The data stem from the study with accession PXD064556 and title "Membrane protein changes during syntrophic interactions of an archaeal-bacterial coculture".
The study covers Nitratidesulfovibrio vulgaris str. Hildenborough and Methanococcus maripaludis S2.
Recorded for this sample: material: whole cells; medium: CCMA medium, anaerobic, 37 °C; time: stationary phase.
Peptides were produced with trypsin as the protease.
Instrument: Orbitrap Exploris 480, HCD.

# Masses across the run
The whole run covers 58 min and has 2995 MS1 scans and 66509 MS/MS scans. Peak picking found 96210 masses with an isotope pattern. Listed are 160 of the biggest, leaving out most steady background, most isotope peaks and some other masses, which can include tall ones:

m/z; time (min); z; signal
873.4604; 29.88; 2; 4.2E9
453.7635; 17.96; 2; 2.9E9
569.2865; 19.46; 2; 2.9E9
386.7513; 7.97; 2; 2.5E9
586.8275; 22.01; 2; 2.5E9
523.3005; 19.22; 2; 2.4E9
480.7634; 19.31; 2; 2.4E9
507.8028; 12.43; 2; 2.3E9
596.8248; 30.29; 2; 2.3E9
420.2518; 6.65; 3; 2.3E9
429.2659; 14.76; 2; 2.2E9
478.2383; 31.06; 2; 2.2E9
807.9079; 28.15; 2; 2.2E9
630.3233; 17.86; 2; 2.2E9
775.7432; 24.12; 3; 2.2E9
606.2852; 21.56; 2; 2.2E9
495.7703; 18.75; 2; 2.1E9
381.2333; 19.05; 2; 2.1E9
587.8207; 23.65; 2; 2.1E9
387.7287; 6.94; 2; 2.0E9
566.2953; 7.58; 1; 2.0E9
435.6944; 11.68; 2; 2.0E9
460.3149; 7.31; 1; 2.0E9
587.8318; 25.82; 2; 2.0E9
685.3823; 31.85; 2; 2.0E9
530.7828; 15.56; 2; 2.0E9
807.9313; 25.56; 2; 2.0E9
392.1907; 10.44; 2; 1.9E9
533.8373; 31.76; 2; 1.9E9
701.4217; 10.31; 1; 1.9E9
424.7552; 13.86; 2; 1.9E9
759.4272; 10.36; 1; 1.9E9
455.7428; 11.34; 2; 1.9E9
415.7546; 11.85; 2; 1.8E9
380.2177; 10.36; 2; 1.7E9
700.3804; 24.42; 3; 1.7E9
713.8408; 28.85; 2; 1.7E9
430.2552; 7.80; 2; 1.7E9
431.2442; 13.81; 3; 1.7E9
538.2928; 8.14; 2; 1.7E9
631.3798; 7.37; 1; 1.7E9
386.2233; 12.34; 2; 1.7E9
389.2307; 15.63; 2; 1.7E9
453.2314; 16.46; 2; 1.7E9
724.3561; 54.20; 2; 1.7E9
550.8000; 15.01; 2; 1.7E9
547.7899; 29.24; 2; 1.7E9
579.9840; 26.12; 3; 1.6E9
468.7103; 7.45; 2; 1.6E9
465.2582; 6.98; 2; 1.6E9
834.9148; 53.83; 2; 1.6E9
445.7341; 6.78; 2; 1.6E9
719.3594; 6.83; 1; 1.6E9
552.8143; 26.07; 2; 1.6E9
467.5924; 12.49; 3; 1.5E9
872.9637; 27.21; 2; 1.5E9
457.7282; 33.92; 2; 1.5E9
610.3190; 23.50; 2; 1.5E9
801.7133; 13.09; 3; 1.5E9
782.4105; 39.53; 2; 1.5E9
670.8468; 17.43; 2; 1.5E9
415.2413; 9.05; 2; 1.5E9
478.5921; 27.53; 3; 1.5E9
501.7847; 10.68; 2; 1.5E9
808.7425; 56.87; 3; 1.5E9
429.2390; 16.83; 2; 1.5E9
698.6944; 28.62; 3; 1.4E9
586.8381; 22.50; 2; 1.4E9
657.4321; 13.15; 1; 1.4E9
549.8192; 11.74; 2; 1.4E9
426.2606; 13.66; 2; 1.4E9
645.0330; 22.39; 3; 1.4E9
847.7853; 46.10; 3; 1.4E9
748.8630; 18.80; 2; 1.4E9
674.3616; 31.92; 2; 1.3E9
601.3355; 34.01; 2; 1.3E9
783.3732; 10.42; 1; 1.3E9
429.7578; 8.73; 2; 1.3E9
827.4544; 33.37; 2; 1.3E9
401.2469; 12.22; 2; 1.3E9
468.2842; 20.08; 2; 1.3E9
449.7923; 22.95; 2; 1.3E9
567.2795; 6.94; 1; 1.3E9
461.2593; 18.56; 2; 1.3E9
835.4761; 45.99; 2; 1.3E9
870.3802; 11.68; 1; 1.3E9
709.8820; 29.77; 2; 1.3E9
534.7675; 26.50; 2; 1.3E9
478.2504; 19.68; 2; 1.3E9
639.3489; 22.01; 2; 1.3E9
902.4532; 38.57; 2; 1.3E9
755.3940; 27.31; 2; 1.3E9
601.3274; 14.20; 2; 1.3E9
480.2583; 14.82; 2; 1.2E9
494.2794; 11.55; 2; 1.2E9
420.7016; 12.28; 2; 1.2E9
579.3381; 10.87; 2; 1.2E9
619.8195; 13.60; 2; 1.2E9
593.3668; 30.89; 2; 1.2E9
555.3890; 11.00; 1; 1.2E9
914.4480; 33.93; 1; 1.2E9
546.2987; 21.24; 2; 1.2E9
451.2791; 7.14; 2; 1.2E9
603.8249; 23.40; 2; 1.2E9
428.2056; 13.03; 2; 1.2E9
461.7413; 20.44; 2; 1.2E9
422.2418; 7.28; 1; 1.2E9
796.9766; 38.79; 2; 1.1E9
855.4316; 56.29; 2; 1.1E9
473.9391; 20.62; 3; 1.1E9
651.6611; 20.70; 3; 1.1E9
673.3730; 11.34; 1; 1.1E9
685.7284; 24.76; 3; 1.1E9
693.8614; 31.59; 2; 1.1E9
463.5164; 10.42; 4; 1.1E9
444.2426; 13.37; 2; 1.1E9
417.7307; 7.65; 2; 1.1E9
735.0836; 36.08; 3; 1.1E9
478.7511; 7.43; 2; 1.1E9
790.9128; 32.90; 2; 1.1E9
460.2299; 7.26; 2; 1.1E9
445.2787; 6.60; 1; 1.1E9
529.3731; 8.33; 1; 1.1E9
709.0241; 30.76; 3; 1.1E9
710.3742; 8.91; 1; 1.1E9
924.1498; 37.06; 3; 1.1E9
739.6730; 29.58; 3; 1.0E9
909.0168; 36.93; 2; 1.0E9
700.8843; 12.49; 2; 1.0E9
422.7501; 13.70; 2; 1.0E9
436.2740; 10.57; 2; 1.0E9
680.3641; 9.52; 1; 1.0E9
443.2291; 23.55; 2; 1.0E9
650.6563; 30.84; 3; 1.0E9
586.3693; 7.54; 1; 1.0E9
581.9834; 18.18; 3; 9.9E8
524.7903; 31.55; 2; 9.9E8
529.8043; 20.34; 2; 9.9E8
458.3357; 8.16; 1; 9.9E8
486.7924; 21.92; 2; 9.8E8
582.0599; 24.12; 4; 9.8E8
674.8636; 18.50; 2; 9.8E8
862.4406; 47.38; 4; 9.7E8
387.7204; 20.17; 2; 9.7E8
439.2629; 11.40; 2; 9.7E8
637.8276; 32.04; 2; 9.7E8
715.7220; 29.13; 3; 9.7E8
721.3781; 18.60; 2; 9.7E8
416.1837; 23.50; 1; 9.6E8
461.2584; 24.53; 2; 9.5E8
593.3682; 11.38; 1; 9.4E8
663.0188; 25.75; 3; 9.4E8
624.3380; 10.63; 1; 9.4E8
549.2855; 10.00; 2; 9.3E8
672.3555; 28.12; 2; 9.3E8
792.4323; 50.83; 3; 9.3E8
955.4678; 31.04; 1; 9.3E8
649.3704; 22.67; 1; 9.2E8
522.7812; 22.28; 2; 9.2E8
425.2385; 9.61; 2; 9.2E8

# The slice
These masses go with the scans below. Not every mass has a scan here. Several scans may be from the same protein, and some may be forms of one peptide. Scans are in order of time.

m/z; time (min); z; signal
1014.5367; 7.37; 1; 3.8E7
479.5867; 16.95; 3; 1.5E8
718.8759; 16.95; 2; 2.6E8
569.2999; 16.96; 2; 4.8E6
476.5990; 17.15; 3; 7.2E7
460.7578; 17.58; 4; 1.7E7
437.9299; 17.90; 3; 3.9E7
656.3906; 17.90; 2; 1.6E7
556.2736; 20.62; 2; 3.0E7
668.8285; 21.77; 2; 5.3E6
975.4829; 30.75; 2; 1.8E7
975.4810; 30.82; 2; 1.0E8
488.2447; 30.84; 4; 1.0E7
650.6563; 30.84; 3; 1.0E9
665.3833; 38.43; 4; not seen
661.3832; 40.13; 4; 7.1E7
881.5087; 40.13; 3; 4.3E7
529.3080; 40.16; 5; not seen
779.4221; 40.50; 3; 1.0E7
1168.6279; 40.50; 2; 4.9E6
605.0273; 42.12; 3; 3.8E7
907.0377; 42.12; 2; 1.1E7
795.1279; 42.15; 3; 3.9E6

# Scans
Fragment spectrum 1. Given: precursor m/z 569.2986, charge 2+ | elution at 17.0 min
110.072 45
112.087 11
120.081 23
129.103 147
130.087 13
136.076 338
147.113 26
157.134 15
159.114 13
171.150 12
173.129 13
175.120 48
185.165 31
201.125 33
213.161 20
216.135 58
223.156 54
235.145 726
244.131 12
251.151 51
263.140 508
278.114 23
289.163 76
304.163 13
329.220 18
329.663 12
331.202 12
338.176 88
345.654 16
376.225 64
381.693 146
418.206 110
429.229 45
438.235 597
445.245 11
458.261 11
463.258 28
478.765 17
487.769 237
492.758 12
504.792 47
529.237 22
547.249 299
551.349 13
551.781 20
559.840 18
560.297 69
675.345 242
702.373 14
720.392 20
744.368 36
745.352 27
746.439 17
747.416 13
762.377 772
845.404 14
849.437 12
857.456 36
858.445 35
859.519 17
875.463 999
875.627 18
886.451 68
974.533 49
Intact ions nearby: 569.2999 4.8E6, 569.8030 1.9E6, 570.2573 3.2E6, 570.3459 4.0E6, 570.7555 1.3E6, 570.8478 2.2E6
Interpreted peaks: 112.087 -> imm. R-NH3 | 136.076 -> imm. Y | 173.129 -> LS-CO internal | 175.120 -> y1 | 185.165 -> VL-CO internal | 201.125 -> LS internal | 213.161 -> VL internal | 216.135 -> SK internal | 235.145 -> a2 | 263.140 -> b2 | 289.163 -> y3 | 329.220 -> LSK internal | 329.663 -> y6-NH3^2+ | 338.176 -> y6^2+ | 376.225 -> b3 | 381.693 -> y7^2+ | 418.206 -> y4 | 429.229 -> y8-H2O^2+ | 438.235 -> y8^2+ | 445.245 -> b4-H2O | 458.261 -> LSKE internal | 463.258 -> b4 | 478.765 -> y9-H2O^2+ | 487.769 -> y9^2+ | 529.237 -> y5-H2O | 547.249 -> y5 | 560.297 -> parent-H2O^2+ | 675.345 -> y6 | 720.392 -> b6 | 744.368 -> y7-H2O | 745.352 -> y7-NH3 | 762.377 -> y7 | 849.437 -> b7 | 857.456 -> y8-H2O | 875.463 -> y8 | 974.533 -> y9
Hits: {"YVLSKEEGGR": "99%"}

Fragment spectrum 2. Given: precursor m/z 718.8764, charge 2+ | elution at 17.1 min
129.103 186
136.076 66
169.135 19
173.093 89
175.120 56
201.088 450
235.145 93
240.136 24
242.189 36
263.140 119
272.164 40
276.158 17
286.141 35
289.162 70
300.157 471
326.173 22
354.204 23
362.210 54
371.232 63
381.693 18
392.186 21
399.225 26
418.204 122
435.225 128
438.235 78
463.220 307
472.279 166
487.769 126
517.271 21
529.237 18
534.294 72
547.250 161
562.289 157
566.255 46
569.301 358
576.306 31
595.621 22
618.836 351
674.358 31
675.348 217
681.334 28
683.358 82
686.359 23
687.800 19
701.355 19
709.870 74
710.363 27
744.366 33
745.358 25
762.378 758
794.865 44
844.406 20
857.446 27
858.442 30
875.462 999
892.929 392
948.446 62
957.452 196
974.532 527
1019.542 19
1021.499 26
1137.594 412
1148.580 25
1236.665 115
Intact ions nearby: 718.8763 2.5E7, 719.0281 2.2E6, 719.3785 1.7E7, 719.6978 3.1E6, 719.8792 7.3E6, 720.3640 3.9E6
Relative to scan 1, this peptide measures about 299.16 Da heavier. The two peak together, so the shorter may have broken off the longer in the ion source. Recurring here: that scan's y5, y6, y7, y7^2+, y8, y8^2+, y9 and y9^2+. Shifted by that mass: scan 1's b2 to 562.289 (b5 here), b6 to 1019.542 (b9 here), b7 to 1148.580 (b10 here).
Interpreted peaks: 136.076 -> imm. Y | 173.093 -> a2 | 175.120 -> y1 | 201.088 -> b2 | 235.145 -> VY-CO internal | 263.140 -> VY internal | 272.164 -> a3 | 289.162 -> y3 | 300.157 -> b3 | 362.210 -> VYV internal | 381.693 -> y7^2+ | 392.186 -> EVY internal | 418.204 -> y4 | 435.225 -> a4 | 438.235 -> y8^2+ | 463.220 -> b4 | 487.769 -> y9^2+ | 529.237 -> y5-H2O | 534.294 -> a5 | 547.250 -> y5 | 562.289 -> b5 | 569.301 -> y10^2+ | 618.836 -> y11^2+ | 674.358 -> y12-H2O^2+ | 675.348 -> y6 | 683.358 -> y12^2+ | 709.870 -> parent-H2O^2+ | 710.363 -> parent-NH3^2+ | 744.366 -> y7-H2O | 745.358 -> y7-NH3 | 762.378 -> y7 | 857.446 -> y8-H2O | 858.442 -> y8-NH3 | 875.462 -> y8 | 974.532 -> y9 | 1019.542 -> b9 | 1137.594 -> y10 | 1148.580 -> b10 | 1236.665 -> y11
Hits: {"AEVYVLSKEEGGR": "99%"}

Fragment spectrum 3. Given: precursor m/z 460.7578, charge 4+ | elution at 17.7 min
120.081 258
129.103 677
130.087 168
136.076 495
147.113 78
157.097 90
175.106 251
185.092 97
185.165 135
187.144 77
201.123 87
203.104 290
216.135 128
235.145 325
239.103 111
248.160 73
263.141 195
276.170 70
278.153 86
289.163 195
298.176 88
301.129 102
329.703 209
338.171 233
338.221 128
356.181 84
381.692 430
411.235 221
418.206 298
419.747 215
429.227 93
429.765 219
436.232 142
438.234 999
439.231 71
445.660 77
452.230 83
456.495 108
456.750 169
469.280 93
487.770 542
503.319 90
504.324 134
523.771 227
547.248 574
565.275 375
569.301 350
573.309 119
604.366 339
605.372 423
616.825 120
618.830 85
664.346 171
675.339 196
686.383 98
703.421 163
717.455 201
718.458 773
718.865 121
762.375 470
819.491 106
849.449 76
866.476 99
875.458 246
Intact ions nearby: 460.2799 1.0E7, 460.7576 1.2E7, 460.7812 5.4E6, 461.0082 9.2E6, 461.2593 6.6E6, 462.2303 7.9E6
Against scan 2, this peptide measures about 403.26 Da heavier. The peaks in common include that scan's y6, y7, y7^2+, y8, y8^2+, y9^2+, y10^2+ and y11^2+. Shifted by that mass: scan 2's b3 to 703.421 (b6 here), b4 to 866.476 (b7 here).
Interpreted peaks: 120.081 -> imm. F | 136.076 -> imm. Y | 201.123 -> LS internal | 216.135 -> SK internal | 235.145 -> b6^3+ | 263.141 -> VY internal | 276.170 -> b2 | 289.163 -> y3 | 338.171 -> y6^2+ | 381.692 -> y7^2+ | 418.206 -> y4 | 429.227 -> y8-H2O^2+ | 438.234 -> y8^2+ | 456.495 -> parent-NH3^4+ | 456.750 -> parent-NH3^4+ iso1 | 487.770 -> y9^2+ | 547.248 -> y5 | 569.301 -> y10^2+ | 618.830 -> y11^2+ | 675.339 -> y6 | 686.383 -> b6-NH3 | 703.421 -> b6 | 718.865 -> y13^2+ | 762.375 -> y7 | 849.449 -> b7-NH3 | 866.476 -> b7 | 875.458 -> y8
Hits: {"KFKAEVYVLSKEEGGR": "99%"}

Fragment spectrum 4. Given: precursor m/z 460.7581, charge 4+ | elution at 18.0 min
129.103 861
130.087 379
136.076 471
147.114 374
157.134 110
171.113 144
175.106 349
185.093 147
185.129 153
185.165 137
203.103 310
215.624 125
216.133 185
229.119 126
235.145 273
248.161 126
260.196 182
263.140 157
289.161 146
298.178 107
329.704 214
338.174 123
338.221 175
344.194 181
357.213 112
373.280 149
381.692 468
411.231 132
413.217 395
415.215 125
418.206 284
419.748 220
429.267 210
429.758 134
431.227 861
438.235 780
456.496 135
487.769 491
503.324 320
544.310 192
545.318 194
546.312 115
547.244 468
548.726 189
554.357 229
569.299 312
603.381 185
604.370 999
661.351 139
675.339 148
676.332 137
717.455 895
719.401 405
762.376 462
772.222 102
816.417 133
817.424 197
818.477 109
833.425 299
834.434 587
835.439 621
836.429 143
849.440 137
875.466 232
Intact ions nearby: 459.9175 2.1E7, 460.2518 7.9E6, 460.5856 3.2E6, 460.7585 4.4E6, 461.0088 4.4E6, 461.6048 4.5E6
Same precursor as scan 3 and at about the same time. The peaks in common include scan 3's y6, y6^2+, y7, y7^2+, y8, y8^2+, y9^2+ and y10^2+.
Interpreted peaks: 136.076 -> imm. Y | 235.145 -> b6^3+ | 289.161 -> y3 | 338.174 -> y6^2+ | 381.692 -> y7^2+ | 418.206 -> y4 | 438.235 -> y8^2+ | 456.496 -> parent-NH3^4+ | 487.769 -> y9^2+ | 547.244 -> y5 | 569.299 -> y10^2+ | 675.339 -> y6 | 762.376 -> y7 | 849.440 -> b7-NH3 | 875.466 -> y8
Hits: {"KFKAEVYVLSKEEGGR": "99%"}
Probable co-eluting peptide: KSGASIDDTELIK/3 at m/z 459.58, with 147.114 -> y1 | 216.133 -> b2 | 260.196 -> y2 | 344.194 -> b4 | 373.280 -> y3 | 431.227 -> b5 | 544.310 -> b6 | 833.425 -> y7

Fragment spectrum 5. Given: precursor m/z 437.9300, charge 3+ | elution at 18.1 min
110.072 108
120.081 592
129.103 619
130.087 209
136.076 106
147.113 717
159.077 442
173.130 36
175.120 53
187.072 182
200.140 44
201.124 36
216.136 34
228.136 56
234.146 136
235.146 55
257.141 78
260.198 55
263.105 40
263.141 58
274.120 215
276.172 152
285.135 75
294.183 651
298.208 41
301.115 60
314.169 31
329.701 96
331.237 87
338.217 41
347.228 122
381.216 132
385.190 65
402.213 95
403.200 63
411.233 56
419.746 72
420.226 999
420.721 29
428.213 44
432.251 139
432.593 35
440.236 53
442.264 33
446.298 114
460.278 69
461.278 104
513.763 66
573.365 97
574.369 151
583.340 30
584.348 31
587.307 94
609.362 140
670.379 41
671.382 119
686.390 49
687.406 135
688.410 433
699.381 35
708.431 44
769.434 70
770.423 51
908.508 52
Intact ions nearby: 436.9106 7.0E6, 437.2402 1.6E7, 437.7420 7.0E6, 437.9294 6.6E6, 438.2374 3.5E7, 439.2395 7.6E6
Against scan 3, this peptide measures about 528.23 Da lighter. Shared peaks include that scan's b2. Moved by the same mass: scan 3's y7 to 234.146 (y2 here), y8 to 347.228 (y3 here).
Interpreted peaks: 120.081 -> imm. F | 129.103 -> y1-H2O | 130.087 -> y1-NH3 | 136.076 -> imm. Y | 147.113 -> y1 | 216.136 -> y2-H2O | 234.146 -> y2 | 276.172 -> b2 | 347.228 -> y3 | 432.251 -> parent-NH3^3+ | 446.298 -> y4 | 583.340 -> b10^2+ | 609.362 -> y5 | 686.390 -> b6-NH3 | 708.431 -> y6 | 908.508 -> y8
Hits: {"KFKAEVYVLSK": "99%"}
Probable co-eluting peptide: DANLEALK/2 at m/z 437.24, with 187.072 -> b2 | 260.198 -> y2 | 301.115 -> b3 | 331.237 -> y3 | 460.278 -> y4 | 573.365 -> y5 | 687.406 -> y6

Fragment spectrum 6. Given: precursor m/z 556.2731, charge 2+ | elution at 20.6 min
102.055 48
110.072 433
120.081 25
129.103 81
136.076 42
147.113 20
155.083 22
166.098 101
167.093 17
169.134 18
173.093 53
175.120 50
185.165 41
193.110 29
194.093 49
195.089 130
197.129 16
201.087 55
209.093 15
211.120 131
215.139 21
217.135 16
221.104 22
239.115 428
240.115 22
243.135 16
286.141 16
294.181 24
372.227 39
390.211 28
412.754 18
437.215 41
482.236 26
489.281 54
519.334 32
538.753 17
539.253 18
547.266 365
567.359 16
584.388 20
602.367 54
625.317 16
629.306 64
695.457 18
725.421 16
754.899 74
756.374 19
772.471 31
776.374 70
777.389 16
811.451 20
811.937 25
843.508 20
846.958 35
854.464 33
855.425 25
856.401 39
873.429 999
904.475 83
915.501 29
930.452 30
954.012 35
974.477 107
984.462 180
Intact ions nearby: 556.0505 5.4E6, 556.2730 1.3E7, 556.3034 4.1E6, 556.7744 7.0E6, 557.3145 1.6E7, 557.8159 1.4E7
Interpreted peaks: 110.072 -> imm. H | 120.081 -> imm. F | 136.076 -> imm. Y | 175.120 -> y1 | 211.120 -> a2 | 221.104 -> b2-H2O | 239.115 -> b2 | 437.215 -> y7^2+ | 482.236 -> y4 | 547.266 -> parent-H2O^2+ | 629.306 -> y5 | 776.374 -> y6 | 855.425 -> y7-H2O | 856.401 -> y7-NH3 | 873.429 -> y7 | 974.477 -> y8
Hits: {"HTPFFSGYR": "99%"}

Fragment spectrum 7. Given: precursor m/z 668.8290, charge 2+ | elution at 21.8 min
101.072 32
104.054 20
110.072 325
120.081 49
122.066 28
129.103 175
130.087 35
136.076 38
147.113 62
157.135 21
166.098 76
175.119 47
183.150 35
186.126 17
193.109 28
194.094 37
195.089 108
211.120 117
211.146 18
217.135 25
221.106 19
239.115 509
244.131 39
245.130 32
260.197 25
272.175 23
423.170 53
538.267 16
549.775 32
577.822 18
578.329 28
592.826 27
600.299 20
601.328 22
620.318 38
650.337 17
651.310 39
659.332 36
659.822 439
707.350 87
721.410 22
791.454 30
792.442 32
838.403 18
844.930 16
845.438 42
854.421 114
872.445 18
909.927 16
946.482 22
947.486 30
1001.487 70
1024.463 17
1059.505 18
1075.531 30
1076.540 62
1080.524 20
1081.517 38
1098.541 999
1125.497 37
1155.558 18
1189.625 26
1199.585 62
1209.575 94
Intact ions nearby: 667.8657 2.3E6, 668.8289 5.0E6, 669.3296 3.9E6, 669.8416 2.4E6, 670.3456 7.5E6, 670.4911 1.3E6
Against scan 6, the neutral mass is about 225.11 Da heavier. Recurring here: that scan's b2. Moved by the same mass, divided by the ion's charge: that scan's y4 to 707.350 (y6 here), y5 to 854.421 (y7 here), y6 to 1001.487 (y8 here), y7 to 1098.541 (y9 here), y7^2+ to 549.775 (y9^2+ here).
Interpreted peaks: 101.072 -> imm. Q | 110.072 -> imm. H | 120.081 -> imm. F | 136.076 -> imm. Y | 211.120 -> a2 | 217.135 -> PF-CO internal | 221.106 -> b2-H2O | 239.115 -> b2 | 244.131 -> y2 | 245.130 -> PF internal | 538.267 -> b9-H2O^2+ | 549.775 -> y9^2+ | 600.299 -> y10^2+ | 620.318 -> y5 | 659.822 -> parent-H2O^2+ | 707.350 -> y6 | 854.421 -> y7 | 1001.487 -> y8 | 1080.524 -> y9-H2O | 1081.517 -> y9-NH3 | 1098.541 -> y9 | 1199.585 -> y10
Hits: {"HTPFFSGYRPQ": "99%"}

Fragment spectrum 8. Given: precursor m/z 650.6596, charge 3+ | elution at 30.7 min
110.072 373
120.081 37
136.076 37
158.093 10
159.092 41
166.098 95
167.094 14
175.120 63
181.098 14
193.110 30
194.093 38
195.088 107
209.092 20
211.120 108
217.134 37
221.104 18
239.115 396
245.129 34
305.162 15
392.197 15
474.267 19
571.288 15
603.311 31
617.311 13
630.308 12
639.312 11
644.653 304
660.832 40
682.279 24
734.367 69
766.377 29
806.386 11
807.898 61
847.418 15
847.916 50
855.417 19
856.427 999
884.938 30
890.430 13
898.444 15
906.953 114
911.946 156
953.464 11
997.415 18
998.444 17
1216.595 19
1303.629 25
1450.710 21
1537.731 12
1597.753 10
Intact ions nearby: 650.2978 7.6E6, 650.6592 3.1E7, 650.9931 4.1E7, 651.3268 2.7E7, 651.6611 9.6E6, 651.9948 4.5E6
Relative to scan 7, the neutral mass is about 613.31 Da heavier. Recurring here: scan 7's b2. Moved by the same mass, divided by the ion's charge: scan 7's y9^2+ to 856.427 (y13^2+ here), y10^2+ to 906.953 (y14^2+ here).
Interpreted peaks: 110.072 -> imm. H | 120.081 -> imm. F | 136.076 -> imm. Y | 158.093 -> y1-NH3 | 175.120 -> y1 | 211.120 -> a2 | 217.134 -> PF-CO internal | 221.104 -> b2-H2O | 239.115 -> b2 | 245.129 -> PF internal | 305.162 -> y2-NH3 | 392.197 -> PFF internal | 571.288 -> y13^3+ | 617.311 -> y9^2+ | 630.308 -> b5 | 644.653 -> parent-H2O^3+ | 660.832 -> y10^2+ | 734.367 -> y11^2+ | 807.898 -> y12^2+ | 847.418 -> y13-H2O^2+ | 847.916 -> y13-NH3^2+ | 856.427 -> y13^2+ | 898.444 -> y14-NH3^2+ | 906.953 -> y14^2+ | 1216.595 -> y9-NH3 | 1303.629 -> y10-NH3 | 1450.710 -> y11-NH3 | 1597.753 -> y12-NH3
Hits: {"HTPFFSGYRPQFYFR": "99%"}
Probable co-eluting peptide: HTQAEDLSDWYEGELR/3 at m/z 650.30, with 474.267 -> y4 | 603.311 -> y5 | 682.279 -> b6 | 766.377 -> y6

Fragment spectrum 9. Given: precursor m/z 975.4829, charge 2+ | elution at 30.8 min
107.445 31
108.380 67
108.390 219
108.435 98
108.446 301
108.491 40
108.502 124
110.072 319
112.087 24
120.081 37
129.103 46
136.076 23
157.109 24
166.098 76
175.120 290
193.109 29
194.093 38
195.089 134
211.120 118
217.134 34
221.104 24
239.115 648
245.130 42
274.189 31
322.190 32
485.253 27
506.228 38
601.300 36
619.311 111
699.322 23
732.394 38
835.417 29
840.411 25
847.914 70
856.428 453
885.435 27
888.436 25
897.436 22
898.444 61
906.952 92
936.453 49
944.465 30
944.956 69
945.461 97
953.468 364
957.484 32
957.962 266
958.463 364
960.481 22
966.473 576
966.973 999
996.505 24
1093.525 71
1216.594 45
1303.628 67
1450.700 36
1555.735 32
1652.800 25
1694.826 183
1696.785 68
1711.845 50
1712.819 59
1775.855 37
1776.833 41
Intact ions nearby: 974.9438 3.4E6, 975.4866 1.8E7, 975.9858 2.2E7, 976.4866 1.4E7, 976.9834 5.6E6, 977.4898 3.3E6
Same neutral mass as scan 8, in a different charge state and at about the same time. The peaks in common include scan 8's b2, y1, y13^2+ and y14^2+.
Interpreted peaks: 110.072 -> imm. H | 112.087 -> imm. R-NH3 | 120.081 -> imm. F | 136.076 -> imm. Y | 157.109 -> y1-H2O | 175.120 -> y1 | 211.120 -> a2 | 217.134 -> PF-CO internal | 221.104 -> b2-H2O | 239.115 -> b2 | 245.130 -> PF internal | 322.190 -> y2 | 485.253 -> y3 | 699.322 -> b6-H2O | 840.411 -> y6-NH3 | 847.914 -> y13-NH3^2+ | 856.428 -> y13^2+ | 888.436 -> b14^2+ | 898.444 -> y14-NH3^2+ | 906.952 -> y14^2+ | 966.473 -> parent-H2O^2+ | 966.973 -> parent-NH3^2+ | 996.505 -> y7-NH3 | 1093.525 -> b9 | 1216.594 -> y9-NH3 | 1303.628 -> y10-NH3 | 1450.700 -> y11-NH3 | 1694.826 -> y13-NH3 | 1711.845 -> y13 | 1775.855 -> b14
Hits: {"HTPFFSGYRPQFYFR": "90%"}

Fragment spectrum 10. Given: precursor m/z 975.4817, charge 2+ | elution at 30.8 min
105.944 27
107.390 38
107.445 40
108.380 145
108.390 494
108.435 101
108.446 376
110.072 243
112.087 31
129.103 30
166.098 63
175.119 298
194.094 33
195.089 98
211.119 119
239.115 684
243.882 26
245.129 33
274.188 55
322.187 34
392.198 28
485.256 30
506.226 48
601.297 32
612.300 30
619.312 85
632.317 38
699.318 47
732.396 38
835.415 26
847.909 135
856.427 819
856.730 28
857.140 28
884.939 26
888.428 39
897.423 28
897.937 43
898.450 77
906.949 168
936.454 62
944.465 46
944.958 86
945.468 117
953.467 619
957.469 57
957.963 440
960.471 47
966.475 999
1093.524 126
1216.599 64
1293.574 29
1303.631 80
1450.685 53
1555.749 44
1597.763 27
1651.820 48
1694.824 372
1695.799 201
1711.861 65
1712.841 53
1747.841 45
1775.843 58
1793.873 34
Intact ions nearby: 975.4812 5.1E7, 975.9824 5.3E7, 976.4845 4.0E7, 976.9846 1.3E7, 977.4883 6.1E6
Same precursor as scan 9 and at about the same time. Recurring here: that scan's b14, b14^2+, y1, y2, y3, y13, y13^2+ and y14^2+.
Interpreted peaks: 110.072 -> imm. H | 112.087 -> imm. R-NH3 | 175.119 -> y1 | 211.119 -> a2 | 239.115 -> b2 | 245.129 -> PF internal | 322.187 -> y2 | 392.198 -> PFF internal | 485.256 -> y3 | 612.300 -> b5-H2O | 632.317 -> y4 | 699.318 -> b6-H2O | 847.909 -> y13-NH3^2+ | 856.427 -> y13^2+ | 888.428 -> b14^2+ | 897.937 -> y14-H2O^2+ | 906.949 -> y14^2+ | 966.475 -> parent-H2O^2+ | 1093.524 -> b9 | 1216.599 -> y9-NH3 | 1303.631 -> y10-NH3 | 1450.685 -> y11-NH3 | 1597.763 -> y12-NH3 | 1694.824 -> y13-NH3 | 1711.861 -> y13 | 1747.841 -> a14 | 1775.843 -> b14
Hits: {"HTPFFSGYRPQFYFR": "99%"}

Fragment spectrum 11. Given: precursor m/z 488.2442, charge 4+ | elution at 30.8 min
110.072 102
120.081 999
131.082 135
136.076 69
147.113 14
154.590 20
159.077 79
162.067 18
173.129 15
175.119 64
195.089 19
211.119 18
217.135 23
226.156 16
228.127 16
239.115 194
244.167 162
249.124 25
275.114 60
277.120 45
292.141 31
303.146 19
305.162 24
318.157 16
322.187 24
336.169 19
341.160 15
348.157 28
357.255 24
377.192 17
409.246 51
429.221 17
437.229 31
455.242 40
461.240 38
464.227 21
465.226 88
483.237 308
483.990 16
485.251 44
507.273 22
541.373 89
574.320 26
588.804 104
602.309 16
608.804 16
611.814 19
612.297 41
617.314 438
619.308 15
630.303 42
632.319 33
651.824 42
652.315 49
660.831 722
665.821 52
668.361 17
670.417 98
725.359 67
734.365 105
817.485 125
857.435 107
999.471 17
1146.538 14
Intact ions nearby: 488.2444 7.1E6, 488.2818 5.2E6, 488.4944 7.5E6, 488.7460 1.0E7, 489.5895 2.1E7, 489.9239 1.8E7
Same neutral mass as scan 10, in a different charge state and at about the same time. Shared peaks include scan 10's b2, y1, y2, y3 and y4.
Interpreted peaks: 110.072 -> imm. H | 120.081 -> imm. F | 136.076 -> imm. Y | 175.119 -> y1 | 211.119 -> a2 | 239.115 -> b2 | 305.162 -> y2-NH3 | 318.157 -> b3-H2O | 322.187 -> y2 | 336.169 -> b3 | 377.192 -> GYR internal | 429.221 -> y6^2+ | 455.242 -> a4 | 464.227 -> SGYR internal | 465.226 -> b4-H2O | 483.237 -> b4 | 483.990 -> parent-NH3^4+ | 485.251 -> y3 | 507.273 -> y7^2+ | 588.804 -> y8^2+ | 602.309 -> a5 | 608.804 -> y9-NH3^2+ | 612.297 -> b5-H2O | 617.314 -> y9^2+ | 630.303 -> b5 | 632.319 -> y4 | 651.824 -> y10-H2O^2+ | 652.315 -> y10-NH3^2+ | 660.831 -> y10^2+ | 725.359 -> y11-H2O^2+ | 734.365 -> y11^2+ | 857.435 -> y6
Hits: {"HTPFFSGYRPQFYFR": "99%"}

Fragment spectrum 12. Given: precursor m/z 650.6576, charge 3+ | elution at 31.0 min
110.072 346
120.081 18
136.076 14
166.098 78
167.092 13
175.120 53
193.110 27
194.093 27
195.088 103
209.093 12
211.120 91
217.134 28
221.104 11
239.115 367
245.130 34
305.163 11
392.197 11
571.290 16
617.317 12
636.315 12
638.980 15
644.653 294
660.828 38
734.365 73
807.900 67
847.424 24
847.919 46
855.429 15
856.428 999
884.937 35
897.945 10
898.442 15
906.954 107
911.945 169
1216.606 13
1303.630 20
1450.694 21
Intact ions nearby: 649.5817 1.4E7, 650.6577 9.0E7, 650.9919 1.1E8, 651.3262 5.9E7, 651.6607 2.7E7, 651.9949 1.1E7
The same neutral mass as scan 9, in a different charge state and at about the same time. The peaks in common include that scan's b2, y1, y13^2+ and y14^2+.
Interpreted peaks: 110.072 -> imm. H | 120.081 -> imm. F | 136.076 -> imm. Y | 175.120 -> y1 | 211.120 -> a2 | 217.134 -> PF-CO internal | 221.104 -> b2-H2O | 239.115 -> b2 | 245.130 -> PF internal | 305.163 -> y2-NH3 | 392.197 -> PFF internal | 571.290 -> y13^3+ | 617.317 -> y9^2+ | 644.653 -> parent-H2O^3+ | 660.828 -> y10^2+ | 734.365 -> y11^2+ | 807.900 -> y12^2+ | 847.424 -> y13-H2O^2+ | 847.919 -> y13-NH3^2+ | 856.428 -> y13^2+ | 897.945 -> y14-H2O^2+ | 898.442 -> y14-NH3^2+ | 906.954 -> y14^2+ | 1216.606 -> y9-NH3 | 1303.630 -> y10-NH3 | 1450.694 -> y11-NH3
Hits: {"HTPFFSGYRPQFYFR": "99%"}

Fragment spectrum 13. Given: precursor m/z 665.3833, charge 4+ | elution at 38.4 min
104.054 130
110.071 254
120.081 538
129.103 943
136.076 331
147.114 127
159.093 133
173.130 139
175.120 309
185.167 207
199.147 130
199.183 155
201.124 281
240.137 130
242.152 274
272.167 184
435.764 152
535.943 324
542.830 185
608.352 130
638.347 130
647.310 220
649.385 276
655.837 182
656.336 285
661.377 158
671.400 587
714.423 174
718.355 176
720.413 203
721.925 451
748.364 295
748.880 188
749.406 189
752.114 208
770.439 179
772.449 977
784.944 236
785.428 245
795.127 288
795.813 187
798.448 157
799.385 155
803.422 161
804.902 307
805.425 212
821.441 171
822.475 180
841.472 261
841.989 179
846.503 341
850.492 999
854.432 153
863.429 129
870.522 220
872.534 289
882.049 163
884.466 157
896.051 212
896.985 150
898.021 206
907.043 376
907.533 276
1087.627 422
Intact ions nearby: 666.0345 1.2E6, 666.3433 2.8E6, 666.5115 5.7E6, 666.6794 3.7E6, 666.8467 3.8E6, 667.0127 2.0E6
Interpreted peaks: 104.054 -> imm. M | 175.120 -> y1 | 242.152 -> GAL internal | 649.385 -> parent-CH4SO^4+ | 671.400 -> y12^2+ | 714.423 -> y20^3+ | 718.355 -> b6 | 721.925 -> y13^2+ | 752.114 -> y21^3+ | 772.449 -> y14^2+ | 795.127 -> y22^3+ | 841.989 -> y16-NH3^2+ | 850.492 -> y16^2+ | 907.043 -> y17^2+
Hits: {"M(+15.99)KELAEKLGVTTGALTVLVDRLER": "90%"}

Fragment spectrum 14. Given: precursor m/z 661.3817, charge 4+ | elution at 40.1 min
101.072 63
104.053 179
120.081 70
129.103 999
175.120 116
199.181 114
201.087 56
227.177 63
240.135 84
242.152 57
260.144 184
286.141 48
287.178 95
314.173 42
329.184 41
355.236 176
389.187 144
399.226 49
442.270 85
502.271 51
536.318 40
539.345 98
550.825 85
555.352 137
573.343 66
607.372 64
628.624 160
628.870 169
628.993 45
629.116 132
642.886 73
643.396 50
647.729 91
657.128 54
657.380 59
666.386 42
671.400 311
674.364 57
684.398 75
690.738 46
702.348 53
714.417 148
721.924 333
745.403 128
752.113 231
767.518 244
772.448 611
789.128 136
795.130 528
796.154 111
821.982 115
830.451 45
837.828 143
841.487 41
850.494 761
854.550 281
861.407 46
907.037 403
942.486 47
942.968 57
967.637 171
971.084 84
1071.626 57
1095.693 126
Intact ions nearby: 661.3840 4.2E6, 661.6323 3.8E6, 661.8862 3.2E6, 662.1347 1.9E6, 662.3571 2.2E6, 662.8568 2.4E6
Compared with scan 13, the neutral mass is about 16.01 Da lighter. Shared peaks include that scan's y12^2+, y13^2+, y14^2+, y16^2+, y17^2+, y20^3+, y21^3+ and y22^3+. Shifted by that mass: scan 13's b6 to 702.348.
Interpreted peaks: 104.053 -> imm. M | 175.120 -> y1 | 201.087 -> AE internal | 242.152 -> GAL internal | 260.144 -> b2 | 287.178 -> y4^2+ | 314.173 -> ELA internal | 329.184 -> AEK internal | 389.187 -> b3 | 442.270 -> KELA internal | 502.271 -> b4 | 550.825 -> y9^2+ | 573.343 -> y4 | 607.372 -> y10^2+ | 628.624 -> y23^4+ | 628.870 -> y23^4+ iso1 | 629.116 -> y23^4+ iso2 | 642.886 -> y11^2+ | 647.729 -> y18^3+ | 657.128 -> parent-NH3^4+ | 657.380 -> parent-NH3^4+ iso1 | 671.400 -> y12^2+ | 690.738 -> y19^3+ | 702.348 -> b6 | 714.417 -> y20^3+ | 721.924 -> y13^2+ | 752.113 -> y21^3+ | 772.448 -> y14^2+ | 795.130 -> y22^3+ | 821.982 -> y15^2+ | 830.451 -> b7 | 837.828 -> y23^3+ | 841.487 -> y16-H2O^2+ | 850.494 -> y16^2+ | 907.037 -> y17^2+ | 971.084 -> y18^2+
Hits: {"MKELAEKLGVTTGALTVLVDRLER": "99%"}
Probable co-eluting peptide: LIQISPILIVGR/2 at m/z 661.44, with 227.177 -> b2 | 355.236 -> b3 | 555.352 -> b5 | 767.518 -> y7 | 854.550 -> y8 | 967.637 -> y9 | 1095.693 -> y10

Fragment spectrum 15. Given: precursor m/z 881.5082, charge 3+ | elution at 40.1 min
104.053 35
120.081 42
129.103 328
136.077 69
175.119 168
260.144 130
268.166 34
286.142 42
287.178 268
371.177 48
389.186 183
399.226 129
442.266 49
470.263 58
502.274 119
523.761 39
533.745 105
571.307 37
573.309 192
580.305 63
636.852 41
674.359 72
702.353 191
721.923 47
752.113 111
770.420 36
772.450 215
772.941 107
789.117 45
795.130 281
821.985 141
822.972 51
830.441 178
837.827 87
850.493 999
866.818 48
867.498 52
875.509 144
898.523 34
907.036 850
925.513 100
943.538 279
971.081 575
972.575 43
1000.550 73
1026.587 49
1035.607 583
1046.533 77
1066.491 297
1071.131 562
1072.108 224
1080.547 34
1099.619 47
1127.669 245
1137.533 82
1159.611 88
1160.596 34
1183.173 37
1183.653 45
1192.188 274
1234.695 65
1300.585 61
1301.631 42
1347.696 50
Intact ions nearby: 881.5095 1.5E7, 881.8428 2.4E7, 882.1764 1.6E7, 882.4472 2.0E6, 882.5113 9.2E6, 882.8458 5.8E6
Same neutral mass as scan 14, in a different charge state and at about the same time. The peaks in common include that scan's y14^2+, y15^2+, y16^2+, y17^2+, y18^2+, y21^3+, y22^3+ and y23^3+.
Interpreted peaks: 104.053 -> imm. M | 175.119 -> y1 | 260.144 -> b2 | 287.178 -> y4^2+ | 371.177 -> b3-H2O | 389.186 -> b3 | 442.266 -> KELA internal | 502.274 -> b4 | 573.309 -> b5 | 674.359 -> a6 | 702.353 -> b6 | 721.923 -> y13^2+ | 752.113 -> y21^3+ | 770.420 -> y6-NH3 | 772.450 -> y14^2+ | 795.130 -> y22^3+ | 821.985 -> y15^2+ | 830.441 -> b7 | 837.827 -> y23^3+ | 850.493 -> y16^2+ | 875.509 -> parent-H2O^3+ | 898.523 -> y17-NH3^2+ | 907.036 -> y17^2+ | 925.513 -> b8-H2O | 943.538 -> b8 | 971.081 -> y18^2+ | 1000.550 -> b9 | 1026.587 -> b20-H2O^2+ | 1035.607 -> y19^2+ | 1071.131 -> y20^2+ | 1099.619 -> b10 | 1127.669 -> y21^2+ | 1183.173 -> y22-H2O^2+ | 1183.653 -> b11-NH3 | 1192.188 -> y22^2+ | 1234.695 -> b23^2+
Hits: {"MKELAEKLGVTTGALTVLVDRLER": "99%"}

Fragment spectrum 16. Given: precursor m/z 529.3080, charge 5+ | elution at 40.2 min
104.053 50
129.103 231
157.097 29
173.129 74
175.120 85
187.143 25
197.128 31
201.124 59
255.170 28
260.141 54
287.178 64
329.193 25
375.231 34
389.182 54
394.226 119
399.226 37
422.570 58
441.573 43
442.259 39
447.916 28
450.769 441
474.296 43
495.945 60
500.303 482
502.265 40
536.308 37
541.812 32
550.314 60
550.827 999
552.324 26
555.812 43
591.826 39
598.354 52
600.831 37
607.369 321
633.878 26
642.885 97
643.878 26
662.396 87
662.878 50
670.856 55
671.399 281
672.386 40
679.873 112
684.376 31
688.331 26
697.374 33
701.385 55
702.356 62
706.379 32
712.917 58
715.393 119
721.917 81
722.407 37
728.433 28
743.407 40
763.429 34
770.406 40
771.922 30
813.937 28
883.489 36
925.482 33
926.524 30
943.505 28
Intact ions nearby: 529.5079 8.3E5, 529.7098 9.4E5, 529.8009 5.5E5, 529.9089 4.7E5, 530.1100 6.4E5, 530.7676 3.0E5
The same neutral mass as scan 15, at another charge and at about the same time. Recurring here: scan 15's b2, b3, b4, b6, y1, y4^2+ and y13^2+.
Interpreted peaks: 104.053 -> imm. M | 129.103 -> GV-CO internal | 157.097 -> GV internal | 173.129 -> VT-CO internal | 175.120 -> y1 | 201.124 -> VT internal | 260.141 -> b2 | 287.178 -> y4^2+ | 389.182 -> b3 | 394.226 -> y6^2+ | 442.259 -> y7-NH3^2+ | 450.769 -> y7^2+ | 500.303 -> y8^2+ | 502.265 -> b4 | 550.314 -> b10^2+ | 550.827 -> y9^2+ | 591.826 -> b11-H2O^2+ | 598.354 -> y10-H2O^2+ | 600.831 -> b11^2+ | 607.369 -> y10^2+ | 633.878 -> y11-H2O^2+ | 642.885 -> y11^2+ | 662.396 -> y12-H2O^2+ | 662.878 -> y12-NH3^2+ | 671.399 -> y12^2+ | 679.873 -> b13^2+ | 702.356 -> b6 | 706.379 -> b14-H2O^2+ | 712.917 -> y13-H2O^2+ | 715.393 -> b14^2+ | 721.917 -> y13^2+ | 763.429 -> b15-NH3^2+ | 770.406 -> y6-NH3 | 771.922 -> b15^2+ | 813.937 -> b16-NH3^2+ | 883.489 -> y7-NH3
Hits: {"MKELAEKLGVTTGALTVLVDRLER": "99%"}

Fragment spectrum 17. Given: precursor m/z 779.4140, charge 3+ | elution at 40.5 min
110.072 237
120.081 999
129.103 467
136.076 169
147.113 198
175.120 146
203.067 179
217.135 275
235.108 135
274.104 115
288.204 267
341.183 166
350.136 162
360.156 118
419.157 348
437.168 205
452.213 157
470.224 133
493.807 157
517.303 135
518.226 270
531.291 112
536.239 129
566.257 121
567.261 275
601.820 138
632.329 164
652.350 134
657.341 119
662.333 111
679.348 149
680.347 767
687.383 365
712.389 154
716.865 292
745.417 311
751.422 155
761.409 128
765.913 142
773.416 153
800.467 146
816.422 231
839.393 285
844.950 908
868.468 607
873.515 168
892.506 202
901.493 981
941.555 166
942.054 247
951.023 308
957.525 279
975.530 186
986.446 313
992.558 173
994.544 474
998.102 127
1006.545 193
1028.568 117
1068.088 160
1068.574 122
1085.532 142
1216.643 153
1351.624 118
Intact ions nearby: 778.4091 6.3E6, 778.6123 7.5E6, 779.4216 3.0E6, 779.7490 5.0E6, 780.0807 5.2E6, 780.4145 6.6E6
Interpreted peaks: 110.072 -> imm. H | 175.120 -> y1 | 274.104 -> b3 | 288.204 -> y2 | 470.224 -> b5-H2O | 531.291 -> y5 | 687.383 -> y7 | 773.416 -> parent-H2O^3+ | 800.467 -> y8 | 816.422 -> b15-H2O^2+ | 868.468 -> y16^2+ | 975.530 -> y18^2+ | 1028.568 -> y10
Hits: {"ESGITLPQMHTLEVLGVAGDLR": "90%"}
Probable co-eluting peptide: SDFSVIGTWKDDIKIDAEAVK/3 at m/z 779.74, with 147.113 -> y1 | 203.067 -> b2 | 350.136 -> b3 | 437.168 -> b4 | 517.303 -> y5 | 536.239 -> b5 | 632.329 -> y6 | 745.417 -> y7 | 1216.643 -> y11 | 1351.624 -> b12

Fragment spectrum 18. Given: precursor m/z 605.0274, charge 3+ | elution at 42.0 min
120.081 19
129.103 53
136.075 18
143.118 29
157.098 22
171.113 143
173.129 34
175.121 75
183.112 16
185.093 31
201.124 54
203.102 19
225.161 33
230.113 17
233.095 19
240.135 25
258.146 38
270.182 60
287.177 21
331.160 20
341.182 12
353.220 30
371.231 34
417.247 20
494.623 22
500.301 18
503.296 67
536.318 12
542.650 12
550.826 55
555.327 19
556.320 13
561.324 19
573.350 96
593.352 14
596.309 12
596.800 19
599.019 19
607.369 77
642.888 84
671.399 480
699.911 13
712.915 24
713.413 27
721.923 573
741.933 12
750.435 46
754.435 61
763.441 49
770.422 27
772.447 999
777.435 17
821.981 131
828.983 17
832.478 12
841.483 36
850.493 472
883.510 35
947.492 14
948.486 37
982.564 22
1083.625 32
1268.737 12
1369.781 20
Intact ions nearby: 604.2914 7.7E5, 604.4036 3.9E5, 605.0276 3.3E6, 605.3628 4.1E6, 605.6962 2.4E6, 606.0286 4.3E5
Against scan 14, this peptide measures about 829.44 Da lighter. The peaks in common include scan 14's y9^2+, y10^2+, y11^2+, y12^2+, y13^2+, y14^2+, y15^2+ and y16^2+.
Interpreted peaks: 129.103 -> GV-CO internal | 143.118 -> a2 | 157.098 -> GV internal | 171.113 -> b2 | 173.129 -> VT-CO internal | 175.121 -> y1 | 183.112 -> VT-H2O internal | 185.093 -> TT-H2O internal | 201.124 -> VT internal | 203.102 -> TT internal | 230.113 -> TGA internal | 240.135 -> GVT-H2O internal | 258.146 -> GVT internal | 270.182 -> b3 | 287.177 -> y4^2+ | 331.160 -> TTGA internal | 353.220 -> b4-H2O | 371.231 -> b4 | 417.247 -> y3 | 500.301 -> y8^2+ | 550.826 -> y9^2+ | 556.320 -> y4-NH3 | 573.350 -> y4 | 599.019 -> parent-H2O^3+ | 607.369 -> y10^2+ | 642.888 -> y11^2+ | 671.399 -> y12^2+ | 712.915 -> y13-H2O^2+ | 713.413 -> y13-H2O^2+ iso1 | 721.923 -> y13^2+ | 763.441 -> y14-H2O^2+ | 770.422 -> y6-NH3 | 772.447 -> y14^2+ | 821.981 -> y15^2+ | 841.483 -> y16-H2O^2+ | 850.493 -> y16^2+ | 883.510 -> y7-NH3 | 982.564 -> y8-NH3 | 1083.625 -> y9-NH3
Hits: {"LGVTTGALTVLVDRLER": "99%"}

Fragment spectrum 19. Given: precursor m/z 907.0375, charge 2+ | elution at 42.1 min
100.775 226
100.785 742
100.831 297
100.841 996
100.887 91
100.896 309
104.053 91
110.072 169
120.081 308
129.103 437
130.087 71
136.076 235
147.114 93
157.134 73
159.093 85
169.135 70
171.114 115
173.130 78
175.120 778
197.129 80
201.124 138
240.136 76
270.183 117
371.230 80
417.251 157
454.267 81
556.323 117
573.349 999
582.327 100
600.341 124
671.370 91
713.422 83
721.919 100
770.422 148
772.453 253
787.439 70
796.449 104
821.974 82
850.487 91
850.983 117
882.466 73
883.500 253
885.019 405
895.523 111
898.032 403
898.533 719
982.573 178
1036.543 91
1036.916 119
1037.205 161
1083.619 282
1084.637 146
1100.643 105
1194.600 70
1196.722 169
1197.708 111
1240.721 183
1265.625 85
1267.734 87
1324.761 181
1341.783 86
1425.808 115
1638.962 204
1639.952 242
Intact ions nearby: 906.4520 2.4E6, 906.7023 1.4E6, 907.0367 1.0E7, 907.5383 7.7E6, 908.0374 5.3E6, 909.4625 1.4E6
Same neutral mass as scan 18, at another charge and at about the same time. Recurring here: that scan's b4, y1, y3, y4, y13^2+, y14^2+, y15^2+ and y16^2+.
Interpreted peaks: 171.114 -> b2 | 173.130 -> VT-CO internal | 175.120 -> y1 | 201.124 -> VT internal | 270.183 -> b3 | 371.230 -> b4 | 417.251 -> y3 | 454.267 -> b5-H2O | 556.323 -> y4-NH3 | 573.349 -> y4 | 582.327 -> b7-H2O | 600.341 -> b7 | 713.422 -> b8 | 721.919 -> y13^2+ | 770.422 -> y6-NH3 | 772.453 -> y14^2+ | 787.439 -> y6 | 796.449 -> b9-H2O | 821.974 -> y15^2+ | 850.487 -> y16^2+ | 850.983 -> y16^2+ iso1 | 883.500 -> y7-NH3 | 895.523 -> b10-H2O | 898.032 -> parent-H2O^2+ | 898.533 -> parent-NH3^2+ | 982.573 -> y8-NH3 | 1083.619 -> y9-NH3 | 1100.643 -> y9 | 1196.722 -> y10-NH3 | 1240.721 -> b13 | 1267.734 -> y11-NH3 | 1324.761 -> y12-NH3 | 1341.783 -> y12 | 1425.808 -> y13-NH3 | 1638.962 -> b16 | 1639.952 -> b16 iso1
Hits: {"LGVTTGALTVLVDRLER": "99%"}

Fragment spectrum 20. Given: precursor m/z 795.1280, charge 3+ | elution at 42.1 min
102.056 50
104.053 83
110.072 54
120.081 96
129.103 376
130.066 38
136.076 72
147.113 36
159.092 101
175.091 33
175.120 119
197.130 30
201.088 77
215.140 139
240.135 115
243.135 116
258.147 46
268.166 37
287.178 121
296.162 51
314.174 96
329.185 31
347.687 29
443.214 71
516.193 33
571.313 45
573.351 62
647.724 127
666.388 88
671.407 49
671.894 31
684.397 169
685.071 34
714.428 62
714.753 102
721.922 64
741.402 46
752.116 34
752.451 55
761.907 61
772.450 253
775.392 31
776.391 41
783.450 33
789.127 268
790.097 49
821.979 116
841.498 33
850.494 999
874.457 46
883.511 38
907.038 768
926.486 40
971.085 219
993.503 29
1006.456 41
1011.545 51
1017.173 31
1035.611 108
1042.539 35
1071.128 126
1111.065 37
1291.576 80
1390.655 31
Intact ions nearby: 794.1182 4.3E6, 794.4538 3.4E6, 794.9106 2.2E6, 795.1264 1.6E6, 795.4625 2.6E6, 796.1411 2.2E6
Against scan 14, this peptide measures about 259.14 Da lighter. Recurring here: that scan's y12^2+, y13^2+, y14^2+, y15^2+, y16^2+, y17^2+, y18^2+ and y21^3+. Moved by the same mass: that scan's b4 to 243.135 (b2 here), b6 to 443.214 (b4 here), b7 to 571.313 (b5 here).
Interpreted peaks: 102.056 -> a1 | 175.120 -> y1 | 201.088 -> AE internal | 215.140 -> a2 | 240.135 -> EK-H2O internal | 243.135 -> b2 | 258.147 -> EK internal | 287.178 -> y4^2+ | 296.162 -> b3-H2O | 314.174 -> b3 | 329.185 -> AEK internal | 443.214 -> b4 | 571.313 -> b5 | 573.351 -> y4 | 666.388 -> b6-H2O | 671.407 -> y12^2+ | 684.397 -> b6 | 721.922 -> y13^2+ | 752.116 -> y21^3+ | 752.451 -> y21^3+ iso1 | 772.450 -> y14^2+ | 789.127 -> parent-H2O^3+ | 821.979 -> y15^2+ | 850.494 -> y16^2+ | 883.511 -> y7-NH3 | 907.038 -> y17^2+ | 971.085 -> y18^2+ | 1035.611 -> y19^2+ | 1071.128 -> y20^2+
Hits: {"ELAEKLGVTTGALTVLVDRLER": "99%"}

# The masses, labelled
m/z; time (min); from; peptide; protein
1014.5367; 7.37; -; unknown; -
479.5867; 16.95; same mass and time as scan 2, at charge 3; AEVYVLSKEEGGR; tuf
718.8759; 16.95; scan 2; AEVYVLSKEEGGR; tuf
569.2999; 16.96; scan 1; YVLSKEEGGR; tuf
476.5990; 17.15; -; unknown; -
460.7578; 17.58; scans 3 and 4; KFKAEVYVLSKEEGGR; tuf
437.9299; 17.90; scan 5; KFKAEVYVLSK; tuf
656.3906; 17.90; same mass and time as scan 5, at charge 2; KFKAEVYVLSK; tuf
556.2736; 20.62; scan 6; HTPFFSGYR; tuf
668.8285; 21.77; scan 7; HTPFFSGYRPQ; tuf
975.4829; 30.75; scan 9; HTPFFSGYRPQFYFR; tuf
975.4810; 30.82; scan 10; HTPFFSGYRPQFYFR; tuf
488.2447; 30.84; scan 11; HTPFFSGYRPQFYFR; tuf
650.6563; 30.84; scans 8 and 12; HTPFFSGYRPQFYFR; tuf
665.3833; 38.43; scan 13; M(+15.99)KELAEKLGVTTGALTVLVDRLER; Transcriptional regulator, MarR family (Q727Q6)
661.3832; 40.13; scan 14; MKELAEKLGVTTGALTVLVDRLER; Transcriptional regulator, MarR family (Q727Q6)
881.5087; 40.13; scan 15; MKELAEKLGVTTGALTVLVDRLER; Transcriptional regulator, MarR family (Q727Q6)
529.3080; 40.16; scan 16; MKELAEKLGVTTGALTVLVDRLER; Transcriptional regulator, MarR family (Q727Q6)
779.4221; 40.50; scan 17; ESGITLPQMHTLEVLGVAGDLR; Transcriptional regulator, MarR family (Q727Q6)
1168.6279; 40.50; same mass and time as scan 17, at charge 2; ESGITLPQMHTLEVLGVAGDLR; Transcriptional regulator, MarR family (Q727Q6)
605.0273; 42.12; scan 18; LGVTTGALTVLVDRLER; Transcriptional regulator, MarR family (Q727Q6)
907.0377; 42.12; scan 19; LGVTTGALTVLVDRLER; Transcriptional regulator, MarR family (Q727Q6)
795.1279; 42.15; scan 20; ELAEKLGVTTGALTVLVDRLER; Transcriptional regulator, MarR family (Q727Q6)

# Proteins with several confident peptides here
- Scans 1, 2, 3, 4, 5, 6, 7, 8, 9, 10, 11 and 12: 7 peptides of Elongation factor Tu (tuf, Q727D5, Nitratidesulfovibrio vulgaris). These scans cover residues 307-337 of its 397 residues.
- Scans 13, 14, 15, 16, 17, 18, 19 and 20: 4 peptides of Transcriptional regulator, MarR family (DVU_2799, Q727Q6, Nitratidesulfovibrio vulgaris). These scans cover residues 28-73 of its 138 residues.